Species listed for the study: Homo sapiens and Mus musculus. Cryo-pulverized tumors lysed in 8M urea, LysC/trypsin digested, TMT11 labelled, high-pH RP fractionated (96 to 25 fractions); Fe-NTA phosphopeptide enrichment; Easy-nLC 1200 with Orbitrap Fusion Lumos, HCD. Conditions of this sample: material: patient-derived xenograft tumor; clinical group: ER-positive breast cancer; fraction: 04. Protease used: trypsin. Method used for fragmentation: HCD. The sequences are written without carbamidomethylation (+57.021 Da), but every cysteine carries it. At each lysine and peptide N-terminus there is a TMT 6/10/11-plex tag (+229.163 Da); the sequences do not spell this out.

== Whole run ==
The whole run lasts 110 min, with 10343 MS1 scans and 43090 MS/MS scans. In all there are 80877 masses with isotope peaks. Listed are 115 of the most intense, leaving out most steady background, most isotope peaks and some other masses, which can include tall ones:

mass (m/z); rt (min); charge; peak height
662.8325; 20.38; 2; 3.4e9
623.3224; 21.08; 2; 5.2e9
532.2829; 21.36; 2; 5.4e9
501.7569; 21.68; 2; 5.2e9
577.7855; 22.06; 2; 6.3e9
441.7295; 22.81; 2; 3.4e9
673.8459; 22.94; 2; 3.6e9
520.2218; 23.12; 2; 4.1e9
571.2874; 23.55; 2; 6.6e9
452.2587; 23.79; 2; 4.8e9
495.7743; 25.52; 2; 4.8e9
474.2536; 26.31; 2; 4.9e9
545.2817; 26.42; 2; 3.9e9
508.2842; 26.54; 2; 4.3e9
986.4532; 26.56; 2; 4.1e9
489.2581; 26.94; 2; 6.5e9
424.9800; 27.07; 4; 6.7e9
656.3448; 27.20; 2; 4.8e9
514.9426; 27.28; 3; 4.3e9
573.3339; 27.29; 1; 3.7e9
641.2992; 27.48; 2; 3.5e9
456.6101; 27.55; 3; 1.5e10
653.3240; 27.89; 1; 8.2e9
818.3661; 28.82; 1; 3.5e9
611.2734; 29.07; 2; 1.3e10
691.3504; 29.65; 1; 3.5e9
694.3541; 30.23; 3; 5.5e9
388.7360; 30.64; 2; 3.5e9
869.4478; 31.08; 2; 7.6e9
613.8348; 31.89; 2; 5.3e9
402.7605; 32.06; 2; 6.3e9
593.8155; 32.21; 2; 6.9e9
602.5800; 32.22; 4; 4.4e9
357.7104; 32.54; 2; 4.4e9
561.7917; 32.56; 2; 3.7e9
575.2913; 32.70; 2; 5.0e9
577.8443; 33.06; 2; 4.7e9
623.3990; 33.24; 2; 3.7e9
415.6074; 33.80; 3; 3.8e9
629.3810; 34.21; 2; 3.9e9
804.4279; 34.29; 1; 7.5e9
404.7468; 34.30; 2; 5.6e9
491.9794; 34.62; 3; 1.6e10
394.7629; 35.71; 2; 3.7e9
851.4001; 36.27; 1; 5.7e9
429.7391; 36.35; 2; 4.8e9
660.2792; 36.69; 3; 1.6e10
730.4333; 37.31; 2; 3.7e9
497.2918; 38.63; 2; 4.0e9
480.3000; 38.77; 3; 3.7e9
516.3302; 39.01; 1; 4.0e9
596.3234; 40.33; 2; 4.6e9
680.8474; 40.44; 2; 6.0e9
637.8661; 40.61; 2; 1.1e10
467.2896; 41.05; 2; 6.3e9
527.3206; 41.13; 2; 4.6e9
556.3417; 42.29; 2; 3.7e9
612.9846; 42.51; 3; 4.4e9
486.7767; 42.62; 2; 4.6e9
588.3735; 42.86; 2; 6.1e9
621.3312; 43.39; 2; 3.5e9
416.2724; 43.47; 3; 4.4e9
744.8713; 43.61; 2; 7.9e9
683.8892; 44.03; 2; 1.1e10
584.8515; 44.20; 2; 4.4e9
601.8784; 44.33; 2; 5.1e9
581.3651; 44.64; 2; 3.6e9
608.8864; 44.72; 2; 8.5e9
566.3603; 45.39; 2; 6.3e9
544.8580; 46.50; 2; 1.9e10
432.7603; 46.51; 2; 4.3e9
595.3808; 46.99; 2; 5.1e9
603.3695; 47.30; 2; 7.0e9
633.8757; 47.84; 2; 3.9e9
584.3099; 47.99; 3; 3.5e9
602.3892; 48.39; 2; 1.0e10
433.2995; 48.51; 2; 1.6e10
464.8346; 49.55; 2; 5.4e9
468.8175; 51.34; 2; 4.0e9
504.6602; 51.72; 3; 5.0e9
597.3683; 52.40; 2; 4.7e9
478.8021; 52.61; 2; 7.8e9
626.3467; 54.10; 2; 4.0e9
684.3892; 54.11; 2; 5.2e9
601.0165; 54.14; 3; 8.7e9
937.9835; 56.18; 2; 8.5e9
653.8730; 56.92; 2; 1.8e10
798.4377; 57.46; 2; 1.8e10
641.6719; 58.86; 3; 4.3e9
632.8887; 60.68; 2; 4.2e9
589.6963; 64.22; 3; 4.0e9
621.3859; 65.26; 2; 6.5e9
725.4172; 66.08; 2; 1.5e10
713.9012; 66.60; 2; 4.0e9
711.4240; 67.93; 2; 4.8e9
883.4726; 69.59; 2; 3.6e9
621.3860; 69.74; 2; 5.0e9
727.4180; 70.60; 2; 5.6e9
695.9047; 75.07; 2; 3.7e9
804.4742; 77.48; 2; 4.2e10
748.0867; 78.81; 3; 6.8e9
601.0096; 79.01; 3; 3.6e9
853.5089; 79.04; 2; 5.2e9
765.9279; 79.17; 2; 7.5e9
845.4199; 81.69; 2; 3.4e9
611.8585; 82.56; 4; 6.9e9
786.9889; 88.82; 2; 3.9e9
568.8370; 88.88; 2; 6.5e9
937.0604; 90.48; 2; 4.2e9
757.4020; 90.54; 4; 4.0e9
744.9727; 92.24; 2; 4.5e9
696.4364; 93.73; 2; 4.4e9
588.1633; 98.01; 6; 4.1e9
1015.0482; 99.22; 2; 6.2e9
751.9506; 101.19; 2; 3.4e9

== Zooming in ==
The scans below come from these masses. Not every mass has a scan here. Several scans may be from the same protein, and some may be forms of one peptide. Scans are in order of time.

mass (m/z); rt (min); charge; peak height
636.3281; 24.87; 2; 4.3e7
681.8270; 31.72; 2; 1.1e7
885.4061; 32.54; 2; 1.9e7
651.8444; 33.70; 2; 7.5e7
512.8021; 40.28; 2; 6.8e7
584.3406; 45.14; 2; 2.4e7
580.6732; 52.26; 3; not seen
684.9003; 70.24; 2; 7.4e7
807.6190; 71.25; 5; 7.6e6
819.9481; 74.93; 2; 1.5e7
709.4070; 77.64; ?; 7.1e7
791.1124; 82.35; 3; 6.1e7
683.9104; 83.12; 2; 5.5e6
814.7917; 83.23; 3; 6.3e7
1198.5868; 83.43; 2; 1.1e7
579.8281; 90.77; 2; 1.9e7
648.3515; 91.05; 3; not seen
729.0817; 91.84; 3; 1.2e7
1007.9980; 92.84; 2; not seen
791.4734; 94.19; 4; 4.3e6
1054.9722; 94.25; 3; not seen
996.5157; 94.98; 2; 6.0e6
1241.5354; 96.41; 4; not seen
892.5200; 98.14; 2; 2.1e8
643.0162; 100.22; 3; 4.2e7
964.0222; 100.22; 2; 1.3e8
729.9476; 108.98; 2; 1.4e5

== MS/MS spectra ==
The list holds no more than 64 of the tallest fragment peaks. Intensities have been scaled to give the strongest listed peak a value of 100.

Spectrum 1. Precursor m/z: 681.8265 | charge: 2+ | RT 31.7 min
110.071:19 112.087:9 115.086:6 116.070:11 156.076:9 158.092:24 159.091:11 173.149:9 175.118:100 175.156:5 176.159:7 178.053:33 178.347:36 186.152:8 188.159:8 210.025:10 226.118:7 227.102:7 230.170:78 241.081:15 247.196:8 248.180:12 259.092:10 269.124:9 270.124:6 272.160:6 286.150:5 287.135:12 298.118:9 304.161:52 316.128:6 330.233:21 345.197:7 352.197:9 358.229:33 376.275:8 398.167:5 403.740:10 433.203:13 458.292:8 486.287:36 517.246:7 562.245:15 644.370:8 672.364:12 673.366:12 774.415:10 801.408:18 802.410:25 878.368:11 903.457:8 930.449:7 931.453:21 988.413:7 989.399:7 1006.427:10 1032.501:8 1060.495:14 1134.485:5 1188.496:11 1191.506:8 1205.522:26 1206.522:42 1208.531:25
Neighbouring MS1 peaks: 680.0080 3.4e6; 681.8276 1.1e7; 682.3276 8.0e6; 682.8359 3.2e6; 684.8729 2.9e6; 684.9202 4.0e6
Ranked matches:
1. QQWEEEER, 99%
Fragment annotation:
- 175.12: y1
- 304.16: y2
- 433.20: y3
- 562.25: y4
- 358.23: b1
- 486.29: b2
- 672.36: b3
- 801.41: b4
- 930.45: b5
- 158.09: y1-NH3
- 286.15: y2-H2O
- 287.14: y2-NH3
- 330.23: a1
- 458.29: a2
- 644.37: a3
- 112.09: imm. R-NH3
- 159.09: imm. W
- 230.17: intact tag

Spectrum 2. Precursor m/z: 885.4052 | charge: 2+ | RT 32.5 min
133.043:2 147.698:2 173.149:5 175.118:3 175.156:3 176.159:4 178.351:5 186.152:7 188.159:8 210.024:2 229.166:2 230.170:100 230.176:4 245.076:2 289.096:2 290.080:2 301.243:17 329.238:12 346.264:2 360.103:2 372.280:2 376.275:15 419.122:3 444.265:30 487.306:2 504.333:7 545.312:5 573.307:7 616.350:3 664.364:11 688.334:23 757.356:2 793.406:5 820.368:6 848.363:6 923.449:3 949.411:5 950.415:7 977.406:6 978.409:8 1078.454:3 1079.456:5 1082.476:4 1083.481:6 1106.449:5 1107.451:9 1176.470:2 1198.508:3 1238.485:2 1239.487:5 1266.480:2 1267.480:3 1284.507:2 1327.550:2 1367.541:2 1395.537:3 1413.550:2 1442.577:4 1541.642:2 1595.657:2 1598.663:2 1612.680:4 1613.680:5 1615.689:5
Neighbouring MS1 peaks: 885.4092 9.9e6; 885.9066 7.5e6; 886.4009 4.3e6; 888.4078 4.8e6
Ranked matches:
1. VDEDCEECQK, 99%
Fragment annotation:
- 376.28: y1
- 504.33: y2
- 664.36: y3
- 793.41: y4
- 1082.48: y6
- 329.24: b1
- 444.27: b2
- 573.31: b3
- 688.33: b4
- 848.36: b5
- 977.41: b6
- 1106.45: b7
- 1266.48: b8
- 487.31: y2-NH3
- 301.24: a1
- 545.31: a3
- 820.37: a5
- 949.41: a6
- 1078.45: a7
- 1238.49: a8
- 360.10: int DED
- 419.12: int CEE
- 133.04: imm. C(cam)
- 230.17: intact tag

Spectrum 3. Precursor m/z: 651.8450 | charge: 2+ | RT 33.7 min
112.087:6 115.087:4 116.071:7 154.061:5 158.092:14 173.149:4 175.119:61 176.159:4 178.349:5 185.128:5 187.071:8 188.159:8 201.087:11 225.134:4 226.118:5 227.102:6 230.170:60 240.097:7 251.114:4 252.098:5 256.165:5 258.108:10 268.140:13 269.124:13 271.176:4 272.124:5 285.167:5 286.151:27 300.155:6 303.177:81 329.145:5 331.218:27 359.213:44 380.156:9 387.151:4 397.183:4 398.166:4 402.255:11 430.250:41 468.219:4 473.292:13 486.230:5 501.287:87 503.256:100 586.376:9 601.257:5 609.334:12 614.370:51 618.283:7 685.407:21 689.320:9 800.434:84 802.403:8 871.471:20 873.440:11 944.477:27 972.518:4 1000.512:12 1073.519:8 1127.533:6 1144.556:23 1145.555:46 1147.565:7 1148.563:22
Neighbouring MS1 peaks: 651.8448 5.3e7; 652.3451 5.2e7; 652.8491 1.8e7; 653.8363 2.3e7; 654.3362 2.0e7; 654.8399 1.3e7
Ranked matches:
1. EAAIADAEQR, 99%
Fragment annotation:
- 175.12: y1
- 303.18: y2
- 503.26: y4
- 618.28: y5
- 689.32: y6
- 802.40: y7
- 873.44: y8
- 944.48: y9
- 359.21: b1
- 430.25: b2
- 501.29: b3
- 614.37: b4
- 685.41: b5
- 800.43: b6
- 871.47: b7
- 1000.51: b8
- 158.09: y1-NH3
- 285.17: y2-H2O
- 286.15: y2-NH3
- 486.23: y4-NH3
- 601.26: y5-NH3
- 331.22: a1
- 402.26: a2
- 473.29: a3
- 586.38: a4
- 972.52: a8
- 185.13: int AI
- 187.07: int AD
- 201.09: int AE
- 240.10: int EQ-H2O
- 256.17: int AAI
- 258.11: int EQ
- 300.16: int IAD
- 329.15: int AEQ
- 387.15: int ADAE
- 112.09: imm. R-NH3
- 230.17: intact tag

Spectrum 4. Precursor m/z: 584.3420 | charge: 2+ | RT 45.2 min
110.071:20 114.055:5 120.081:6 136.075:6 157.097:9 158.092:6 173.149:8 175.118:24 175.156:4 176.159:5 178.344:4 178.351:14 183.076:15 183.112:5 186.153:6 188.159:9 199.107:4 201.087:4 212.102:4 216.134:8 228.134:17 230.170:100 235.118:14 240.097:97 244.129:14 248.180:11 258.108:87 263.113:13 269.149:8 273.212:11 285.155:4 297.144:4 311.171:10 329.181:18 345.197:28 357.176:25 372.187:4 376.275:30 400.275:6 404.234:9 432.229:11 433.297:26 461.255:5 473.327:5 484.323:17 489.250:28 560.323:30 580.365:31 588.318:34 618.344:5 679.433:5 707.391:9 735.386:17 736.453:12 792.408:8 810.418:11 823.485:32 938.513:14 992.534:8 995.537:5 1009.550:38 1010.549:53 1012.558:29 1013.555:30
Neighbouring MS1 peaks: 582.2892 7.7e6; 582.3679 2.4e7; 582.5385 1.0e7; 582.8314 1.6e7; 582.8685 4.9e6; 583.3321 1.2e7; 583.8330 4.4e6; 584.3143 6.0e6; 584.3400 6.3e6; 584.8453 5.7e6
Ranked matches:
1. DSGVFGK, 99%
Fragment annotation:
- 376.28: y1
- 433.30: y2
- 580.37: y3
- 679.43: y4
- 736.45: y5
- 823.49: y6
- 345.20: b1
- 432.23: b2
- 489.25: b3
- 588.32: b4
- 735.39: b5
- 792.41: b6
- 404.23: a2
- 461.26: a3
- 560.32: a4
- 707.39: a5
- 244.13: int SGV
- 120.08: imm. F
- 230.17: intact tag

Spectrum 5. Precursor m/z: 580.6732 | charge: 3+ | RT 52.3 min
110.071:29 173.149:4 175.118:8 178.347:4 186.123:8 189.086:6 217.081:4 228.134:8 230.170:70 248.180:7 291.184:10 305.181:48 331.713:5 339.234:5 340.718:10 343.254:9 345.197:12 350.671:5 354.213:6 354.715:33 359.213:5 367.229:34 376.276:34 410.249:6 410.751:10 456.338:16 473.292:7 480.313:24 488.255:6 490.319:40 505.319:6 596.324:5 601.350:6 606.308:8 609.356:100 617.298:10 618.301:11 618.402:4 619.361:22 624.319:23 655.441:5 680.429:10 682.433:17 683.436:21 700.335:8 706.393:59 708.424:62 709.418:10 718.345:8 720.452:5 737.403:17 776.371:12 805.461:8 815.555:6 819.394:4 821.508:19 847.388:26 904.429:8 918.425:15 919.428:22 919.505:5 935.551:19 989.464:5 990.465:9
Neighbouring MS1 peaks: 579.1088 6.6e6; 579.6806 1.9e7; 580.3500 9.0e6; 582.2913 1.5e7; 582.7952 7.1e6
Ranked matches:
1. HLEVLNVSENK, 99%
Fragment annotation:
- 376.28: y1
- 490.32: y2
- 619.36: y3
- 706.39: y4
- 805.46: y5
- 919.51: y6
- 367.23: b1
- 480.31: b2
- 609.36: b3
- 305.18: b3^2
- 708.42: b4
- 354.72: b4^2
- 821.51: b5
- 935.55: b6
- 473.29: y2-NH3
- 601.35: y3-H2O
- 339.23: a1
- 680.43: a4
- 189.09: int SE-CO
- 217.08: int SE
- 228.13: int LN
- 110.07: imm. H
- 230.17: intact tag

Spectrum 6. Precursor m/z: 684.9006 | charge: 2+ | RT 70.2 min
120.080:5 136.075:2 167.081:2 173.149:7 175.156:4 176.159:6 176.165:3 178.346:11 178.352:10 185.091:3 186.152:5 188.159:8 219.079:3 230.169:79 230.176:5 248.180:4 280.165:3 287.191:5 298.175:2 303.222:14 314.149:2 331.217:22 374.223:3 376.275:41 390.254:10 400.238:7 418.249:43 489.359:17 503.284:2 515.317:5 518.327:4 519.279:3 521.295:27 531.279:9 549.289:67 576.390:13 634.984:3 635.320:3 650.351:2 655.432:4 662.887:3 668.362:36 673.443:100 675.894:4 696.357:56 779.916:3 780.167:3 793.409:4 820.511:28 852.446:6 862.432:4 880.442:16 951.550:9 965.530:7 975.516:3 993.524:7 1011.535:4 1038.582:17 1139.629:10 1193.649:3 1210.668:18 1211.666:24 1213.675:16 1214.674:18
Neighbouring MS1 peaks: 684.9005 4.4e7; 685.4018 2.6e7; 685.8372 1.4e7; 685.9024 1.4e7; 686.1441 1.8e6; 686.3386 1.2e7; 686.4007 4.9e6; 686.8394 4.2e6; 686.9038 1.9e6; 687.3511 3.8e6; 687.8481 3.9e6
Ranked matches:
1. TSMFPSLK, 99%
Fragment annotation:
- 376.28: y1
- 489.36: y2
- 576.39: y3
- 673.44: y4
- 820.51: y5
- 951.55: y6
- 1038.58: y7
- 331.22: b1
- 418.25: b2
- 549.29: b3
- 696.36: b4
- 793.41: b5
- 880.44: b6
- 993.52: b7
- 655.43: y4-H2O
- 400.24: b2-H2O
- 531.28: b3-H2O
- 862.43: b6-H2O
- 975.52: b7-H2O
- 303.22: a1
- 390.25: a2
- 521.30: a3
- 668.36: a4
- 852.45: a6
- 965.53: a7
- 675.89: precursor-H2O^2
- 167.08: int PS-H2O
- 185.09: int PS
- 219.08: int SM
- 280.17: int PSL-H2O
- 298.18: int PSL
- 120.08: imm. F
- 230.17: intact tag

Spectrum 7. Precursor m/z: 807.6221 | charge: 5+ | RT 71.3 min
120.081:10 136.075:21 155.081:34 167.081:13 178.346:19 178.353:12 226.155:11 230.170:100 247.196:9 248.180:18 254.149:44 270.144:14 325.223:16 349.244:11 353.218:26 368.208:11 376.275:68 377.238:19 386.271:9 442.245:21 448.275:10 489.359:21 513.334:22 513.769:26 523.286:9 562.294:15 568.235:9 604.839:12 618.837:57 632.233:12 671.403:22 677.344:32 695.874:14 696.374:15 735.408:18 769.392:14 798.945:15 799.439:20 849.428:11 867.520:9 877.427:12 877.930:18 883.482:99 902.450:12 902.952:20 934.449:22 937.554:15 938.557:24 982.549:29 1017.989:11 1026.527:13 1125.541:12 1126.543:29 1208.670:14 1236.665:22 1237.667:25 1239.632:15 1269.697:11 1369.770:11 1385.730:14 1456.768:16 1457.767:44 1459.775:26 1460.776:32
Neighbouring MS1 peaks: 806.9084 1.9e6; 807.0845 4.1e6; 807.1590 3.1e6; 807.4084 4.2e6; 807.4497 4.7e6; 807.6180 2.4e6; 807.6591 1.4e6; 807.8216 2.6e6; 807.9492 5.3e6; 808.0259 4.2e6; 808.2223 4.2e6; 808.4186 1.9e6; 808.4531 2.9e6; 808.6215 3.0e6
Ranked matches:
1. RPHDYQPLPGM[Oxidation]SENPSVYVPGVVSTVVPDSAHK, 90%
Fragment annotation:
- 376.28: y1
- 513.33: y2
- 671.40: y4
- 883.48: y6
- 442.25: y6^2
- 982.55: y7
- 1269.70: y10
- 386.27: b1
- 735.41: b4
- 368.21: b4^2
- 1026.53: b6
- 513.77: b6^2
- 562.29: b7^2
- 1236.67: b8
- 618.84: b8^2
- 695.87: b10^2
- 769.39: b11^2
- 877.43: b13^2
- 934.45: b14^2
- 1208.67: a8
- 254.15: int VPG
- 353.22: int VPGV
- 632.23: int PGM[Oxidation]SEN
- 136.08: imm. Y
- 230.17: intact tag
- 696.37: b10^2 13C
- 877.93: b13^2 13C
- 1237.67: b8 13C

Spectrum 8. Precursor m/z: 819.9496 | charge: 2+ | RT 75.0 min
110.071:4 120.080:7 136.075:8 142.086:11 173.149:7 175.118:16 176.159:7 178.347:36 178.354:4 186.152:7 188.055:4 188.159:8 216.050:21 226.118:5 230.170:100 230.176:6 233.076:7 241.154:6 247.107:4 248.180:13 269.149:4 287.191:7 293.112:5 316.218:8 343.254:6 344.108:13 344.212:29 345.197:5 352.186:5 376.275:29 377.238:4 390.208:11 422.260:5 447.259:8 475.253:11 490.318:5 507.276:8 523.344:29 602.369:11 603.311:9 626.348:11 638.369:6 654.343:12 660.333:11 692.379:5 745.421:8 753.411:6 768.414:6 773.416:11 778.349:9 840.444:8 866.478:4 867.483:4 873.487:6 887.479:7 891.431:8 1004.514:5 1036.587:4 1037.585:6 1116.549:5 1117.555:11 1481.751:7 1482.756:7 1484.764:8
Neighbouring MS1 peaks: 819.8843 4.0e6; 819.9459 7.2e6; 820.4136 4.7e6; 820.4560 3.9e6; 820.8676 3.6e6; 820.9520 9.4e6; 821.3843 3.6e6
Ranked matches:
1. NMQGLVEDFK, 99%
Fragment annotation:
- 376.28: y1
- 523.34: y2
- 638.37: y3
- 866.48: y5
- 1036.59: y7
- 344.21: b1
- 475.25: b2
- 603.31: b3
- 660.33: b4
- 773.42: b5
- 1116.55: b8
- 316.22: a1
- 447.26: a2
- 745.42: a5
- 120.08: imm. F
- 230.17: intact tag
- 867.48: y5 13C

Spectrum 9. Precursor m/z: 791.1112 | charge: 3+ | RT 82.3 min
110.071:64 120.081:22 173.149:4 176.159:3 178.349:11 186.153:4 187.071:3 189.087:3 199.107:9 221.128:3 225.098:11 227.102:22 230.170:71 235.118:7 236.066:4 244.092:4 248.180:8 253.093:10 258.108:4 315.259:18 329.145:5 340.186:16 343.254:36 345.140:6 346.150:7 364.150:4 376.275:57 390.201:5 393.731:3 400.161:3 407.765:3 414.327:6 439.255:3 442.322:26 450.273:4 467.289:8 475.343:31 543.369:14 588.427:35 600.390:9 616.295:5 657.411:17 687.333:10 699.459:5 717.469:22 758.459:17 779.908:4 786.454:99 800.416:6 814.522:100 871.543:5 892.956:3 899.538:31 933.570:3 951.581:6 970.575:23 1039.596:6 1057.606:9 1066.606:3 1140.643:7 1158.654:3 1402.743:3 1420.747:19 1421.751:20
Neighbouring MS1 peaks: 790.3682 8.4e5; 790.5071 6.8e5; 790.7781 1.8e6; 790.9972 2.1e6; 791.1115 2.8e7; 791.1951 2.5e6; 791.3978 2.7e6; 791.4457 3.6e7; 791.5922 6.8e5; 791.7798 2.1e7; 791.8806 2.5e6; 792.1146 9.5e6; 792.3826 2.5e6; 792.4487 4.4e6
Ranked matches:
1. LVTGGEIASTFDHPELVK, 99%
Fragment annotation:
- 376.28: y1
- 475.34: y2
- 588.43: y3
- 717.47: y4
- 814.52: y5
- 407.77: y5^2
- 951.58: y6
- 1066.61: y7
- 343.25: b1
- 442.32: b2
- 543.37: b3
- 600.39: b4
- 657.41: b5
- 786.45: b6
- 899.54: b7
- 970.58: b8
- 1057.61: b9
- 1158.65: b10
- 1420.75: b12
- 699.46: y4-H2O
- 933.57: y6-H2O
- 467.29: y6-H2O^2
- 1039.60: b9-H2O
- 1140.64: b10-H2O
- 1402.74: b12-H2O
- 315.26: a1
- 414.33: a2
- 758.46: a6
- 871.54: a7
- 187.07: int GE
- 189.09: int ST
- 199.11: int PE-CO
- 225.10: int DH-CO
- 227.10: int PE
- 235.12: int HP
- 244.09: int GGE
- 253.09: int DH
- 340.19: int PEL
- 345.14: int TGGE
- 364.15: int TFD
- 400.16: int FDH
- 439.26: int PELV
- 110.07: imm. H
- 120.08: imm. F
- 230.17: intact tag
- 1421.75: b12 13C

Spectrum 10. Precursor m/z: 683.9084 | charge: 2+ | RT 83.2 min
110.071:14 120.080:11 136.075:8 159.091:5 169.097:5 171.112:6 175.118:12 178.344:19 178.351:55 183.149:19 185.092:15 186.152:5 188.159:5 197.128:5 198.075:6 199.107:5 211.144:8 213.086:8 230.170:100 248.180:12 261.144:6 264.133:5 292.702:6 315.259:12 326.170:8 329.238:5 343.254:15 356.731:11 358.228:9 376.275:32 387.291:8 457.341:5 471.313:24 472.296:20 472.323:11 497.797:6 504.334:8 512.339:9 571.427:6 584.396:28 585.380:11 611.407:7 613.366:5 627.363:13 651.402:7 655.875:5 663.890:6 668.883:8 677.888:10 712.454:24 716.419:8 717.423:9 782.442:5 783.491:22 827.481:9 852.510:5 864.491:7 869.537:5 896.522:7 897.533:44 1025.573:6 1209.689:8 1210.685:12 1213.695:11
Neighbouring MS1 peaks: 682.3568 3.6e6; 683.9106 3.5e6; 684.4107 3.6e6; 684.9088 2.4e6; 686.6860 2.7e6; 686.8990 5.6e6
Ranked matches:
1. LELMFQK, 99%
Fragment annotation:
- 376.28: y1
- 504.33: y2
- 651.40: y3
- 782.44: y4
- 343.25: b1
- 472.30: b2
- 585.38: b3
- 716.42: b4
- 315.26: a1
- 120.08: imm. F
- 230.17: intact tag

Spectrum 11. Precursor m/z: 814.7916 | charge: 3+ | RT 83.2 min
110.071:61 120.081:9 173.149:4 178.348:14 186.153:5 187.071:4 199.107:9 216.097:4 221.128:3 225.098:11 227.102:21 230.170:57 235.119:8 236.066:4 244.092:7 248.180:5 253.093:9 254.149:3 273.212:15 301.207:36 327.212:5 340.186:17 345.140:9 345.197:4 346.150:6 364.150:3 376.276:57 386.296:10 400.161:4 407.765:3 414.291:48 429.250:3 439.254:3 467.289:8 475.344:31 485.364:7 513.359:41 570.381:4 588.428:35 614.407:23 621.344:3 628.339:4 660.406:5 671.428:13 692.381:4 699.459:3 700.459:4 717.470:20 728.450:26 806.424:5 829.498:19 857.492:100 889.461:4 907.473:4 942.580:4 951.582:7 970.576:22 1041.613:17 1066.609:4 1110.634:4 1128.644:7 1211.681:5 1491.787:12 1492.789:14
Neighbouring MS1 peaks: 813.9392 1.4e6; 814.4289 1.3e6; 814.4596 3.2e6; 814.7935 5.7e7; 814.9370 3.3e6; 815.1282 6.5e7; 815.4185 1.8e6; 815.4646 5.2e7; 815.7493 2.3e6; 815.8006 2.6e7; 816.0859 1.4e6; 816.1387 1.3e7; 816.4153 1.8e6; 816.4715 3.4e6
Against scan 9, this peptide measures about 71.04 Da heavier. Shared peaks include that scan's y1, y2, y3, y4, y5^2, y6 and y7. Moved by the same mass: that scan's b1 to 414.29 (b2 here), b2 to 513.36 (b3 here), b3 to 614.41 (b4 here), b4 to 671.43 (b5 here), b5 to 728.45 (b6 here).
Ranked matches:
1. ALVTGGEIASTFDHPELVK, 99%
Fragment annotation:
- 376.28: y1
- 475.34: y2
- 588.43: y3
- 717.47: y4
- 407.77: y5^2
- 951.58: y6
- 1066.61: y7
- 301.21: b1
- 414.29: b2
- 513.36: b3
- 614.41: b4
- 671.43: b5
- 728.45: b6
- 857.49: b7
- 970.58: b8
- 1041.61: b9
- 1128.64: b10
- 1491.79: b13
- 699.46: y4-H2O
- 467.29: y6-H2O^2
- 692.38: y10-H2O^2
- 1110.63: b10-H2O
- 1211.68: b11-H2O
- 273.21: a1
- 386.30: a2
- 485.36: a3
- 700.46: a6
- 829.50: a7
- 942.58: a8
- 187.07: int GE
- 199.11: int PE-CO
- 216.10: int TGG
- 225.10: int DH-CO
- 227.10: int PE
- 235.12: int HP
- 244.09: int GGE
- 253.09: int DH
- 340.19: int PEL
- 345.14: int TGGE
- 364.15: int TFD
- 400.16: int FDH
- 439.25: int PELV
- 110.07: imm. H
- 120.08: imm. F
- 230.17: intact tag
- 1492.79: b13 13C

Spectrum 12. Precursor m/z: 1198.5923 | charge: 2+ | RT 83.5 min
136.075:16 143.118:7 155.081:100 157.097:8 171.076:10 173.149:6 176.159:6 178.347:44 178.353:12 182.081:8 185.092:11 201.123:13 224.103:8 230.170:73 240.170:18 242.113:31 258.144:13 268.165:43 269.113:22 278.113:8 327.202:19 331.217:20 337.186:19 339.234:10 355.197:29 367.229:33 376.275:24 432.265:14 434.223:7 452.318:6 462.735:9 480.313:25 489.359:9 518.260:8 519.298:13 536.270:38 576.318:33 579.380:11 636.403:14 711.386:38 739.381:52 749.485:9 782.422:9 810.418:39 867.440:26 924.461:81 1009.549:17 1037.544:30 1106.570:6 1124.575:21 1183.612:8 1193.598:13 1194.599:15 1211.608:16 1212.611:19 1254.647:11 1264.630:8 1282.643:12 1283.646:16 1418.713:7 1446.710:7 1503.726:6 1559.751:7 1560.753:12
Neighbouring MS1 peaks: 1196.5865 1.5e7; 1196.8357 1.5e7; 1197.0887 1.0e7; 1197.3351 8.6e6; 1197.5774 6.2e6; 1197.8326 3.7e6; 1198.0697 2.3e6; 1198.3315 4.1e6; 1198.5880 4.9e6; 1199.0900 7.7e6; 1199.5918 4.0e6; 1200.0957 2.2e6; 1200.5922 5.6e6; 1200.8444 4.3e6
Ranked matches:
1. TTSGYAGGLSSAYGGLTSPGLSY, 99%
Fragment annotation:
- 182.08: y1
- 269.11: y2
- 536.27: y5
- 331.22: b1
- 432.27: b2
- 519.30: b3
- 576.32: b4
- 739.38: b5
- 810.42: b6
- 867.44: b7
- 924.46: b8
- 1037.54: b9
- 1124.58: b10
- 1211.61: b11
- 1282.64: b12
- 1559.75: b15
- 518.26: y5-H2O
- 1106.57: b10-H2O
- 1193.60: b11-H2O
- 1264.63: b12-H2O
- 711.39: a5
- 782.42: a6
- 1009.55: a9
- 1183.61: a11
- 1254.65: a12
- 224.10: int SPG-H2O
- 242.11: int SPG
- 258.14: int GLS
- 268.17: int PGL
- 278.11: int YGG
- 355.20: int SPGL
- 136.08: imm. Y
- 230.17: intact tag
- 1194.60: b11-H2O 13C
- 1212.61: b11 13C
- 1283.65: b12 13C
- 1560.75: b15 13C

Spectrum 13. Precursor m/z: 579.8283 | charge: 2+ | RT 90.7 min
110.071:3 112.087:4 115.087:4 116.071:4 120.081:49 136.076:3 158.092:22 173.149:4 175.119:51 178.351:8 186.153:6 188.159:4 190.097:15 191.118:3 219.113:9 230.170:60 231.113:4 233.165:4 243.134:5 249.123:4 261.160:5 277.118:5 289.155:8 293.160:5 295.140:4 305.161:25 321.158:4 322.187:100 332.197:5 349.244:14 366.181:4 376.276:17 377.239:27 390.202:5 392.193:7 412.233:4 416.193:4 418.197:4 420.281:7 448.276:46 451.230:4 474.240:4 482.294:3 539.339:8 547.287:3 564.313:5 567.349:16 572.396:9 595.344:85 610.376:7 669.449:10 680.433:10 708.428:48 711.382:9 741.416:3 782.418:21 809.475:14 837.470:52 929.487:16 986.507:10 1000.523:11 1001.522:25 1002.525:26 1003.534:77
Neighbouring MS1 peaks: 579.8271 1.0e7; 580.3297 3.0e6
Ranked matches:
1. FAFLEFR, 99%
Fragment annotation:
- 175.12: y1
- 322.19: y2
- 451.23: y3
- 564.31: y4
- 711.38: y5
- 782.42: y6
- 377.24: b1
- 448.28: b2
- 595.34: b3
- 708.43: b4
- 837.47: b5
- 158.09: y1-NH3
- 305.16: y2-NH3
- 547.29: y4-NH3
- 349.24: a1
- 420.28: a2
- 567.35: a3
- 680.43: a4
- 809.48: a5
- 191.12: int AF-CO
- 219.11: int AF
- 233.17: int FL-CO
- 243.13: int LE
- 249.12: int EF-CO
- 261.16: int FL
- 277.12: int EF
- 332.20: int AFL
- 390.20: int FLE
- 112.09: imm. R-NH3
- 120.08: imm. F
- 230.17: intact tag

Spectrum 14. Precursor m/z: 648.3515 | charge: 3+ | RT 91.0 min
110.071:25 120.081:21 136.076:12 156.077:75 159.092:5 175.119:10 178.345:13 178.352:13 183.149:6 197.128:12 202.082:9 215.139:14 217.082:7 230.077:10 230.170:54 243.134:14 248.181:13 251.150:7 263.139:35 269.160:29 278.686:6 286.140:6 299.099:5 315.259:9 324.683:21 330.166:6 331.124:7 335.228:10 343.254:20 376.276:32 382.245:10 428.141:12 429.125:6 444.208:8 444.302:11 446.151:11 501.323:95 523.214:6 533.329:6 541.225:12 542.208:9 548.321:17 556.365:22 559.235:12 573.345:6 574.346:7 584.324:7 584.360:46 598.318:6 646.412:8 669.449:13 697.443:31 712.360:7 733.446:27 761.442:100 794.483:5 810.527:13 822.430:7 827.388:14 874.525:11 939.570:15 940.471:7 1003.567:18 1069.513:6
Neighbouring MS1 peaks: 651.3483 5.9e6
Ranked matches:
1. ITGM[Oxidation]LLEIDNSELLH, 99%
Fragment annotation:
- 156.08: y1
- 269.16: y2
- 382.25: y3
- 598.32: y5
- 712.36: y6
- 827.39: y7
- 940.47: y8
- 1069.51: y9
- 343.25: b1
- 444.30: b2
- 501.32: b3
- 761.44: b5
- 874.53: b6
- 1003.57: b7
- 251.15: y2-H2O
- 584.36: b4-CH4SO
- 697.44: b5-CH4SO
- 810.53: b6-CH4SO
- 939.57: b7-CH4SO
- 315.26: a1
- 733.45: a5
- 202.08: int NS
- 215.14: int LE-CO
- 217.08: int SE
- 230.08: int DN
- 243.13: int LE
- 330.17: int SEL
- 331.12: int NSE
- 444.21: int NSEL
- 446.15: int DNSE
- 110.07: imm. H
- 230.17: intact tag

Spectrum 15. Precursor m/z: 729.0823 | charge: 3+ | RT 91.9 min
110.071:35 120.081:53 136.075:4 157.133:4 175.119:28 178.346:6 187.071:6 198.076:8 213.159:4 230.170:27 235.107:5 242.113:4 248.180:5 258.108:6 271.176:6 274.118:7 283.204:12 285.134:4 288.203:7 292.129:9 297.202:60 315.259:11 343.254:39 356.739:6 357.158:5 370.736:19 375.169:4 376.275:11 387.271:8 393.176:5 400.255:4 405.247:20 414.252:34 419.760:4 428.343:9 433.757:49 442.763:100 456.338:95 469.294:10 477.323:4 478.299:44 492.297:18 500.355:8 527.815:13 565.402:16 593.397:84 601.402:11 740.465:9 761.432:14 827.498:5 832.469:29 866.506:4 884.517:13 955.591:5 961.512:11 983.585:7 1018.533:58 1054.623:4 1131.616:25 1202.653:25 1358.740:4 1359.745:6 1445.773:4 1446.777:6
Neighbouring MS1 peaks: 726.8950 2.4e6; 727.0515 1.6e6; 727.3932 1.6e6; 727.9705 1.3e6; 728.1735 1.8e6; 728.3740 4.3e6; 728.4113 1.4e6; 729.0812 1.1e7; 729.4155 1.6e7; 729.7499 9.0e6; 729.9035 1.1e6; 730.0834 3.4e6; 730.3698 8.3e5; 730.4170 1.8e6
Ranked matches:
1. LIHFSGVALGEACTIVLR, 99%
Fragment annotation:
- 175.12: y1
- 288.20: y2
- 387.27: y3
- 500.36: y4
- 601.40: y5
- 761.43: y6
- 832.47: y7
- 961.51: y8
- 1018.53: y9
- 1131.62: y10
- 1202.65: y11
- 1358.74: y13
- 1445.77: y14
- 343.25: b1
- 456.34: b2
- 593.40: b3
- 297.20: b3^2
- 740.47: b4
- 370.74: b4^2
- 827.50: b5
- 414.25: b5^2
- 884.52: b6
- 442.76: b6^2
- 983.59: b7
- 492.30: b7^2
- 1054.62: b8
- 527.82: b8^2
- 271.18: y2-NH3
- 405.25: b5-H2O^2
- 866.51: b6-H2O
- 433.76: b6-H2O^2
- 315.26: a1
- 428.34: a2
- 565.40: a3
- 955.59: a7
- 187.07: int GE
- 213.16: int IV
- 235.11: int FS
- 258.11: int GEA
- 274.12: int FSG-H2O
- 285.13: int HF
- 292.13: int FSG
- 357.16: int CTI-H2O
- 375.17: int CTI
- 110.07: imm. H
- 120.08: imm. F
- 230.17: intact tag
- 1359.75: y13 13C
- 1446.78: y14 13C

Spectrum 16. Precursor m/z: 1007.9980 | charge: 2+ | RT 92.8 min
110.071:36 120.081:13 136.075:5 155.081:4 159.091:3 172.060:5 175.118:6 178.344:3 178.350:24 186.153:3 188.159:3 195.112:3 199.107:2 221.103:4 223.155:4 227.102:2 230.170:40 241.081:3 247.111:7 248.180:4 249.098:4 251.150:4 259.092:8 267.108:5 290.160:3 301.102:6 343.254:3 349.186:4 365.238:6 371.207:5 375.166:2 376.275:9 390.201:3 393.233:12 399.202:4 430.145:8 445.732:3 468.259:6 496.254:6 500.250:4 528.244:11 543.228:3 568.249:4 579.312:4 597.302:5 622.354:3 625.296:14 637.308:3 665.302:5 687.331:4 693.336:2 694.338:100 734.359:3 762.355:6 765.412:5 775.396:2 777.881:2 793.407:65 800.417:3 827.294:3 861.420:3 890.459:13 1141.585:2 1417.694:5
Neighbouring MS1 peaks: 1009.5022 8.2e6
Ranked matches:
1. YWDVPPPGFEHITPM, 99%
Fragment annotation:
- 247.11: y2
- 393.23: b1
- 579.31: b2
- 694.34: b3
- 793.41: b4
- 890.46: b5
- 1141.59: b8
- 1417.69: b10
- 777.88: b11^2
- 775.40: b4-H2O
- 365.24: a1
- 765.41: a4
- 155.08: int PG
- 195.11: int PP
- 199.11: int TP
- 223.16: int HI-CO
- 249.10: int EH-H2O
- 251.15: int HI
- 267.11: int EH
- 349.19: int PPPG
- 399.20: int PPGF
- 496.25: int PPPGF
- 528.24: int PPGFE
- 568.25: int PGFEH
- 625.30: int PPPGFE
- 665.30: int PPGFEH
- 110.07: imm. H
- 120.08: imm. F
- 136.08: imm. Y
- 159.09: imm. W
- 230.17: intact tag

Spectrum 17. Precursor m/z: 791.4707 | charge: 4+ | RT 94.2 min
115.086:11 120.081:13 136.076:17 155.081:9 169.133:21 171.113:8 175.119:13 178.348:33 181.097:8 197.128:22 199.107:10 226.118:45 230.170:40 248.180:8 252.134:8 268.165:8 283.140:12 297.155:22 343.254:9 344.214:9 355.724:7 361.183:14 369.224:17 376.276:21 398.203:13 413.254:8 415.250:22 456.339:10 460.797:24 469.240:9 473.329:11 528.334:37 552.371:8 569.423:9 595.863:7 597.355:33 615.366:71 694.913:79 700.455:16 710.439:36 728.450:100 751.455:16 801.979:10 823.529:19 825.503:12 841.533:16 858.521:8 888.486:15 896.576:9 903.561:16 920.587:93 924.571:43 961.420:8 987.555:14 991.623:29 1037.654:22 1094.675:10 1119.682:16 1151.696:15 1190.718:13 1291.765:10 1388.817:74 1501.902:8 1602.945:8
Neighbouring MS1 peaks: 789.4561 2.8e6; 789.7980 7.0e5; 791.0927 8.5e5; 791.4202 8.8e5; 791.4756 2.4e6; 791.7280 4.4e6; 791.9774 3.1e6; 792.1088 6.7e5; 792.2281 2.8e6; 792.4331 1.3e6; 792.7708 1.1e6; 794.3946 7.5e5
Ranked matches:
1. NAISLPVIGGPQALTLPTAQAPPKPPR, 99%
Fragment annotation:
- 175.12: y1
- 369.22: y3
- 823.53: y5
- 920.59: y6
- 460.80: y6^2
- 991.62: y7
- 1119.68: y8
- 1190.72: y9
- 595.86: y9^2
- 1291.77: y10
- 1388.82: y11
- 694.91: y11^2
- 1501.90: y12
- 751.46: y12^2
- 1602.95: y13
- 801.98: y13^2
- 858.52: y14^2
- 344.21: b1
- 415.25: b2
- 528.33: b3
- 615.37: b4
- 728.45: b5
- 825.50: b6
- 924.57: b7
- 1037.65: b8
- 1094.68: b9
- 1151.70: b10
- 903.56: y6-NH3
- 597.36: b4-H2O
- 710.44: b5-H2O
- 700.46: a5
- 896.58: a7
- 155.08: int GP
- 169.13: int PV-CO
- 171.11: int IG
- 181.10: int PT-H2O
- 197.13: int PV
- 199.11: int PT
- 226.12: int PQ
- 283.14: int GPQ
- 297.16: int PQA
- 398.20: int PTAQ
- 469.24: int PTAQA
- 552.37: int PPK
- 230.17: intact tag

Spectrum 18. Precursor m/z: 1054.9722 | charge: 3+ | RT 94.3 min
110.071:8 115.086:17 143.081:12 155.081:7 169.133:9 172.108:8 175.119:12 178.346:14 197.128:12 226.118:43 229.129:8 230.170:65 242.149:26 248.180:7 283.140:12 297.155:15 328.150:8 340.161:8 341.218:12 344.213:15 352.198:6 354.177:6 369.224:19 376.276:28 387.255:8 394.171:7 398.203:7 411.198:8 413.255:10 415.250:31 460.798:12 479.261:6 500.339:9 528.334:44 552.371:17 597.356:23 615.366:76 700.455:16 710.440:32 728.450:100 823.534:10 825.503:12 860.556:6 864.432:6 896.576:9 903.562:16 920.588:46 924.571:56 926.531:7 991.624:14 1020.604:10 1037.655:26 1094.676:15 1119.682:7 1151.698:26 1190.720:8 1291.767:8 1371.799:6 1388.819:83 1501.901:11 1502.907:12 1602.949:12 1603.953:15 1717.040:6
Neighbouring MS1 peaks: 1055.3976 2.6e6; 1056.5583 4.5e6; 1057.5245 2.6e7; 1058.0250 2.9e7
Same neutral mass as scan 17, at another charge and at about the same time. Shared peaks include that scan's y6^2, y7, y8, y9, y10, y11, y12 and y13.
Ranked matches:
1. NAISLPVIGGPQALTLPTAQAPPKPPR, 90%
Fragment annotation:
- 175.12: y1
- 369.22: y3
- 823.53: y5
- 920.59: y6
- 460.80: y6^2
- 991.62: y7
- 1119.68: y8
- 1190.72: y9
- 1291.77: y10
- 1388.82: y11
- 1501.90: y12
- 1602.95: y13
- 344.21: b1
- 415.25: b2
- 528.33: b3
- 615.37: b4
- 728.45: b5
- 825.50: b6
- 924.57: b7
- 1037.66: b8
- 1094.68: b9
- 1151.70: b10
- 352.20: y3-NH3
- 903.56: y6-NH3
- 1371.80: y11-NH3
- 597.36: b4-H2O
- 710.44: b5-H2O
- 387.26: a2
- 500.34: a3
- 700.46: a5
- 896.58: a7
- 155.08: int GP
- 169.13: int PV-CO
- 197.13: int PV
- 226.12: int PQ
- 283.14: int GPQ
- 297.16: int PQA
- 340.16: int GGPQ
- 354.18: int GPQA
- 398.20: int PTAQ
- 552.37: int PPK
- 230.17: intact tag
- 1502.91: y12 13C
- 1603.95: y13 13C

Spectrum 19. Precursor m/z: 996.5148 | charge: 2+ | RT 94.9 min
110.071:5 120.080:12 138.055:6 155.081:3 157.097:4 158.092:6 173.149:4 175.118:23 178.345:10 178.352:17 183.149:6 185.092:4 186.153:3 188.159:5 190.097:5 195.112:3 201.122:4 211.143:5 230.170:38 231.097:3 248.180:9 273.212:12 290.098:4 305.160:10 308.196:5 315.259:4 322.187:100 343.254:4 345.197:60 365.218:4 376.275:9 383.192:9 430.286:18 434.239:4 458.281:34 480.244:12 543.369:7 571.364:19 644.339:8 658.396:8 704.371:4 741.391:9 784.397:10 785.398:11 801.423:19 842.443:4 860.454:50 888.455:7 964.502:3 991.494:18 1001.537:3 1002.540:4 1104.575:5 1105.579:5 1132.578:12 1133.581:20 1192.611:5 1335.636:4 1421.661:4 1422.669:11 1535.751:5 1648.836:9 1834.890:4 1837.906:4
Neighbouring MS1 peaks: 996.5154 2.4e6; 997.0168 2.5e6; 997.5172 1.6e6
Ranked matches:
1. DLLSSDMISPPLGDFR, 99%
Fragment annotation:
- 175.12: y1
- 322.19: y2
- 704.37: y6
- 801.42: y7
- 888.46: y8
- 1001.54: y9
- 1132.58: y10
- 1421.66: y13
- 345.20: b1
- 458.28: b2
- 571.36: b3
- 658.40: b4
- 860.45: b6
- 991.49: b7
- 1104.58: b8
- 158.09: y1-NH3
- 305.16: y2-NH3
- 784.40: y7-NH3
- 842.44: b6-H2O
- 430.29: a2
- 543.37: a3
- 157.10: int SP-CO
- 183.15: int PL-CO
- 185.09: int SP
- 195.11: int PP
- 201.12: int LS
- 211.14: int PL
- 290.10: int SSD
- 308.20: int PPL
- 365.22: int PPLG
- 383.19: int PLGD
- 480.24: int PPLGD
- 120.08: imm. F
- 230.17: intact tag
- 1002.54: y9 13C
- 1105.58: b8 13C

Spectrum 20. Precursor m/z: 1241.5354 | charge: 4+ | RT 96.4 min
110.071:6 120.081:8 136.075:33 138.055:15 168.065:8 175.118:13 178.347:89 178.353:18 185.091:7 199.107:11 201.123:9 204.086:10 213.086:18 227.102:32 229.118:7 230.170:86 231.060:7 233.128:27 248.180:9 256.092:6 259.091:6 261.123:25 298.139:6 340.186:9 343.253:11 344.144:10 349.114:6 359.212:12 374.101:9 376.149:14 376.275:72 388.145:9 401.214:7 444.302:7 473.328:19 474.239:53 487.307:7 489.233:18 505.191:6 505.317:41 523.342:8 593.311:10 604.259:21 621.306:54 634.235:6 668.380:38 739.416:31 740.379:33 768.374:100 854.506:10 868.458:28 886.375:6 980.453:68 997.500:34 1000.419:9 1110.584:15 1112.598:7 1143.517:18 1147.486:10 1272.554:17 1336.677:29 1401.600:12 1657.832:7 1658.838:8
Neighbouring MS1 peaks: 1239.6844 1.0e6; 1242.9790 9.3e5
Ranked matches:
1. EDFFPDYEEN[Deamidated]GTDLSGAGDPYLDDIDDEM[Oxidation]DPEIEEAYEK, 65%
2. EDFFPDYEENGTDLSGAGDPYLDDIDDEM[Oxidation]DPEIEEAYEK selected as M+1, 20%
3. EDFFPDYEENGTDLSGAGDP[Oxidation]YLDDIDDEMDPEIEEAYEK selected as M+1, 5%
Fragment annotation, assuming the first:
- 376.28: y1
- 505.32: y2
- 668.38: y3
- 739.42: y4
- 868.46: y5
- 997.50: y6
- 1110.58: y7
- 1336.68: y9
- 359.21: b1
- 474.24: b2
- 621.31: b3
- 768.37: b4
- 980.45: b6
- 1143.52: b7
- 1272.55: b8
- 1401.60: b9
- 487.31: y2-H2O
- 593.31: a3
- 740.38: a4
- 185.09: int PD-CO
- 199.11: int PE-CO
- 201.12: int LS
- 213.09: int PD
- 227.10: int PE
- 229.12: int DL
- 231.06: int DD
- 233.13: int PY-CO
- 259.09: int EE
- 261.12: int PY
- 340.19: int PEI
- 344.14: int LDD
- 376.15: int PDY
- 489.23: int DPYL
- 505.19: int PDYE
- 604.26: int PYLDD
- 634.24: int PDYEE
- 120.08: imm. F
- 136.08: imm. Y
- 230.17: intact tag

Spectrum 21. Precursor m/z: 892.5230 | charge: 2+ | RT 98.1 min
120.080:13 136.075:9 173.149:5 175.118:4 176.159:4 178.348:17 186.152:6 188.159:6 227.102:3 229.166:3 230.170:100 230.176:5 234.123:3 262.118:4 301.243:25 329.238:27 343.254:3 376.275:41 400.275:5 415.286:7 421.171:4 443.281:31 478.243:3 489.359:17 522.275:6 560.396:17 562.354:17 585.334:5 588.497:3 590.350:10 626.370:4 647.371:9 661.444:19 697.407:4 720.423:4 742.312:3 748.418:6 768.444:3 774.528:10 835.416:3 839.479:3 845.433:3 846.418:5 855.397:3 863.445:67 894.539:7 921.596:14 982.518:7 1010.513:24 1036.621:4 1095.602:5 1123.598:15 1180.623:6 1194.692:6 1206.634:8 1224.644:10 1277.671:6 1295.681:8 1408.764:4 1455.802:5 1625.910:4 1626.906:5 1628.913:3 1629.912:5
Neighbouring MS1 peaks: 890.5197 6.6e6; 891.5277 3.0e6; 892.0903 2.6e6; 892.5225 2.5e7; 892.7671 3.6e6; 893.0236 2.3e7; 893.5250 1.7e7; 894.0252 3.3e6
Ranked matches:
1. VNFGTDFLTAIK, 99%
Fragment annotation:
- 376.28: y1
- 489.36: y2
- 560.40: y3
- 661.44: y4
- 774.53: y5
- 921.60: y6
- 1036.62: y7
- 1194.69: y9
- 1455.80: y11
- 329.24: b1
- 443.28: b2
- 590.35: b3
- 647.37: b4
- 748.42: b5
- 863.45: b6
- 1010.51: b7
- 1123.60: b8
- 1224.64: b9
- 1295.68: b10
- 1408.76: b11
- 845.43: b6-H2O
- 846.42: b6-NH3
- 1206.63: b9-H2O
- 1277.67: b10-H2O
- 301.24: a1
- 415.29: a2
- 562.35: a3
- 720.42: a5
- 982.52: a7
- 1095.60: a8
- 234.12: int NF-CO
- 262.12: int NF
- 421.17: int FGTD
- 120.08: imm. F
- 230.17: intact tag

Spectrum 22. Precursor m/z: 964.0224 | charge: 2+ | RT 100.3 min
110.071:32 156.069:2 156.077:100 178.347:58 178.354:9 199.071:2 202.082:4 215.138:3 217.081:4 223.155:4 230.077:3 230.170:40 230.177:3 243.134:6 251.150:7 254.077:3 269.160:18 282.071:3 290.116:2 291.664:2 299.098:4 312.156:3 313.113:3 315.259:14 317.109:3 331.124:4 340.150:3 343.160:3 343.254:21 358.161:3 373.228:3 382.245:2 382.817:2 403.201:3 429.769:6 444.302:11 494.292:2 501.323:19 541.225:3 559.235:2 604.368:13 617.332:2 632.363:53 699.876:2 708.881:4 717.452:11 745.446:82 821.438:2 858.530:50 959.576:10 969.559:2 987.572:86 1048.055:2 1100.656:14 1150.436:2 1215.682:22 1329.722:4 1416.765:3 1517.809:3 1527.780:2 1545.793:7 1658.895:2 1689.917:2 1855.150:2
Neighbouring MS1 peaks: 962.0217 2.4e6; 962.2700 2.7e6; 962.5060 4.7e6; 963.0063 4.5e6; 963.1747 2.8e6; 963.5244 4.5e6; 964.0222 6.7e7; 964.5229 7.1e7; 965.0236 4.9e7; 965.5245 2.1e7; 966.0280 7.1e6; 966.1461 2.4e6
Compared with scan 14, the neutral mass is about 16.00 Da lighter. Shared peaks include that scan's b1, b2, b3, y1, y2 and y3. Moved by the same mass: scan 14's b5 to 745.45, b6 to 858.53, b7 to 987.57.
Ranked matches:
1. ITGMLLEIDNSELLH, 99%
Fragment annotation:
- 156.08: y1
- 269.16: y2
- 382.25: y3
- 343.25: b1
- 444.30: b2
- 501.32: b3
- 632.36: b4
- 745.45: b5
- 858.53: b6
- 987.57: b7
- 1100.66: b8
- 1215.68: b9
- 1329.72: b10
- 1416.77: b11
- 1545.79: b12
- 1658.90: b13
- 251.15: y2-H2O
- 969.56: b7-H2O
- 1527.78: b12-H2O
- 315.26: a1
- 604.37: a4
- 717.45: a5
- 959.58: a7
- 1517.81: a12
- 199.07: int SE-H2O
- 202.08: int NS
- 215.14: int LE-CO
- 217.08: int SE
- 230.08: int DN
- 243.13: int LE
- 290.12: int TGM
- 299.10: int DNS-H2O
- 313.11: int NSE-H2O
- 317.11: int DNS
- 331.12: int NSE
- 340.15: int EID-H2O
- 343.16: int IDN
- 358.16: int EID
- 403.20: int TGML
- 110.07: imm. H
- 230.17: intact tag

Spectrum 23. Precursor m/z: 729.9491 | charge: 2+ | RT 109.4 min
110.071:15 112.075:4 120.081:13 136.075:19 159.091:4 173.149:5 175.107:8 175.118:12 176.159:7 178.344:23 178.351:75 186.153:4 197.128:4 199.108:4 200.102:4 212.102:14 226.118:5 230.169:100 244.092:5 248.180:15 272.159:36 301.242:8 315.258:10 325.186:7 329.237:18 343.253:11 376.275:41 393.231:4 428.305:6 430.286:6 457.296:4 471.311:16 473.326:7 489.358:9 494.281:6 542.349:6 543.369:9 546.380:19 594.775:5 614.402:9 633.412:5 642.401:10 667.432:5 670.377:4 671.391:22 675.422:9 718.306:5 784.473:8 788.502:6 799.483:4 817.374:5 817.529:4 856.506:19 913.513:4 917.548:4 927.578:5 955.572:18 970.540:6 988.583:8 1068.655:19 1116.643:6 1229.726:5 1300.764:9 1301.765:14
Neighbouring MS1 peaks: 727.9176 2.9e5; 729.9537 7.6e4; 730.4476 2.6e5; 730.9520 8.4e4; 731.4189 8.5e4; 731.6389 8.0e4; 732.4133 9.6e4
Ranked matches:
1. LQAEIEGLK, 99%
Fragment annotation:
- 376.28: y1
- 489.36: y2
- 546.38: y3
- 675.42: y4
- 788.50: y5
- 917.55: y6
- 988.58: y7
- 1116.64: y8
- 343.25: b1
- 471.31: b2
- 542.35: b3
- 671.39: b4
- 784.47: b5
- 913.51: b6
- 970.54: b7
- 315.26: a1
- 230.17: intact tag

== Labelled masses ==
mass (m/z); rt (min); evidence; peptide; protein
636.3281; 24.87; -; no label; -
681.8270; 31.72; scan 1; QQWEEEER; CCDC174
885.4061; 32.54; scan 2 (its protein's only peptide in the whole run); VDEDCEECQK; URGCP (rests on one peptide)
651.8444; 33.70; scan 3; EAAIADAEQR; KRT8 (or a close relative)
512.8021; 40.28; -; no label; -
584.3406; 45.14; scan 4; DSGVFGK; CCDC174
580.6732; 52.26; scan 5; HLEVLNVSENK; TBCE
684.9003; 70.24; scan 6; TSMFPSLK; TBCE
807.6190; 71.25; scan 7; RPHDYQPLPGM[Oxidation]SENPSVYVPGVVSTVVPDSAHK; U2AF2
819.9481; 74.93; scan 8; NMQGLVEDFK; KRT8 (or a close relative)
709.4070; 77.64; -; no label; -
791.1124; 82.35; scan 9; LVTGGEIASTFDHPELVK; CCT2
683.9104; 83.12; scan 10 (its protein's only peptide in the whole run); LELMFQK; SKA2 (rests on one peptide)
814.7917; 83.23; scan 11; ALVTGGEIASTFDHPELVK; CCT2
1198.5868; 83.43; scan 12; TTSGYAGGLSSAYGGLTSPGLSY; KRT8 (or a close relative)
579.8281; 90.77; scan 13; FAFLEFR; U2AF2
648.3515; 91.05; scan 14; ITGM[Oxidation]LLEIDNSELLH; PABPC1 (or a close relative)
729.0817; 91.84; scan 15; LIHFSGVALGEACTIVLR; CCT2
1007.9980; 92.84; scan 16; YWDVPPPGFEHITPM; U2AF2
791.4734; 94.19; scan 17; NAISLPVIGGPQALTLPTAQAPPKPPR; CDC42EP2
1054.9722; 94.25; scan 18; NAISLPVIGGPQALTLPTAQAPPKPPR; CDC42EP2
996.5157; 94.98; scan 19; DLLSSDMISPPLGDFR; CDC42EP2
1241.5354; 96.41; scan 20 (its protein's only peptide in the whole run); EDFFPDYEEN[Deamidated]GTDLSGAGDPYLDDIDDEM[Oxidation]DPEIEEAYEK (modification uncertain); PAIP1 (rests on one peptide)
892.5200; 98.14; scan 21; VNFGTDFLTAIK; TBCE
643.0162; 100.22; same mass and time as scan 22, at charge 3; ITGMLLEIDNSELLH; PABPC1 (or a close relative)
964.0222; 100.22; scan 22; ITGMLLEIDNSELLH; PABPC1 (or a close relative)
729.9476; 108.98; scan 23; LQAEIEGLK; KRT8 (or a close relative)

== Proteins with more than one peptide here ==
- Scans 1 and 4: 2 peptides of Coiled-coil domain-containing protein 174 (CCDC174, Q6PII3, Homo sapiens). These scans cover residues 37-43 and 216-223 of its 467 residues.
- Scans 3, 8, 12 and 23: 4 peptides of Keratin, type II cytoskeletal 8 (KRT8, P05787, Homo sapiens). These scans cover residues 167-176, 317-325, 332-341 and 415-437 of its 483 residues.
- Scans 5, 6 and 21: 3 peptides of Tubulin-specific chaperone E (TBCE, Q15813, Homo sapiens). These scans cover residues 75-86, 180-190 and 303-310 of its 527 residues.
- Scans 7, 13 and 16: 3 peptides of Splicing factor U2AF 65 kDa subunit (U2AF2, P26368, Homo sapiens). These scans cover residues 91-105, 197-203 and 228-260 of its 475 residues.
- Scans 9, 11 and 15: 3 peptides of T-complex protein 1 subunit beta (CCT2, P78371, Homo sapiens). These scans cover residues 324-342 and 359-376 of its 535 residues.
- Scans 17, 18 and 19: 2 peptides of Cdc42 effector protein 2 (CDC42EP2, O14613, Homo sapiens). These scans cover residues 23-38 and 106-132 of its 210 residues.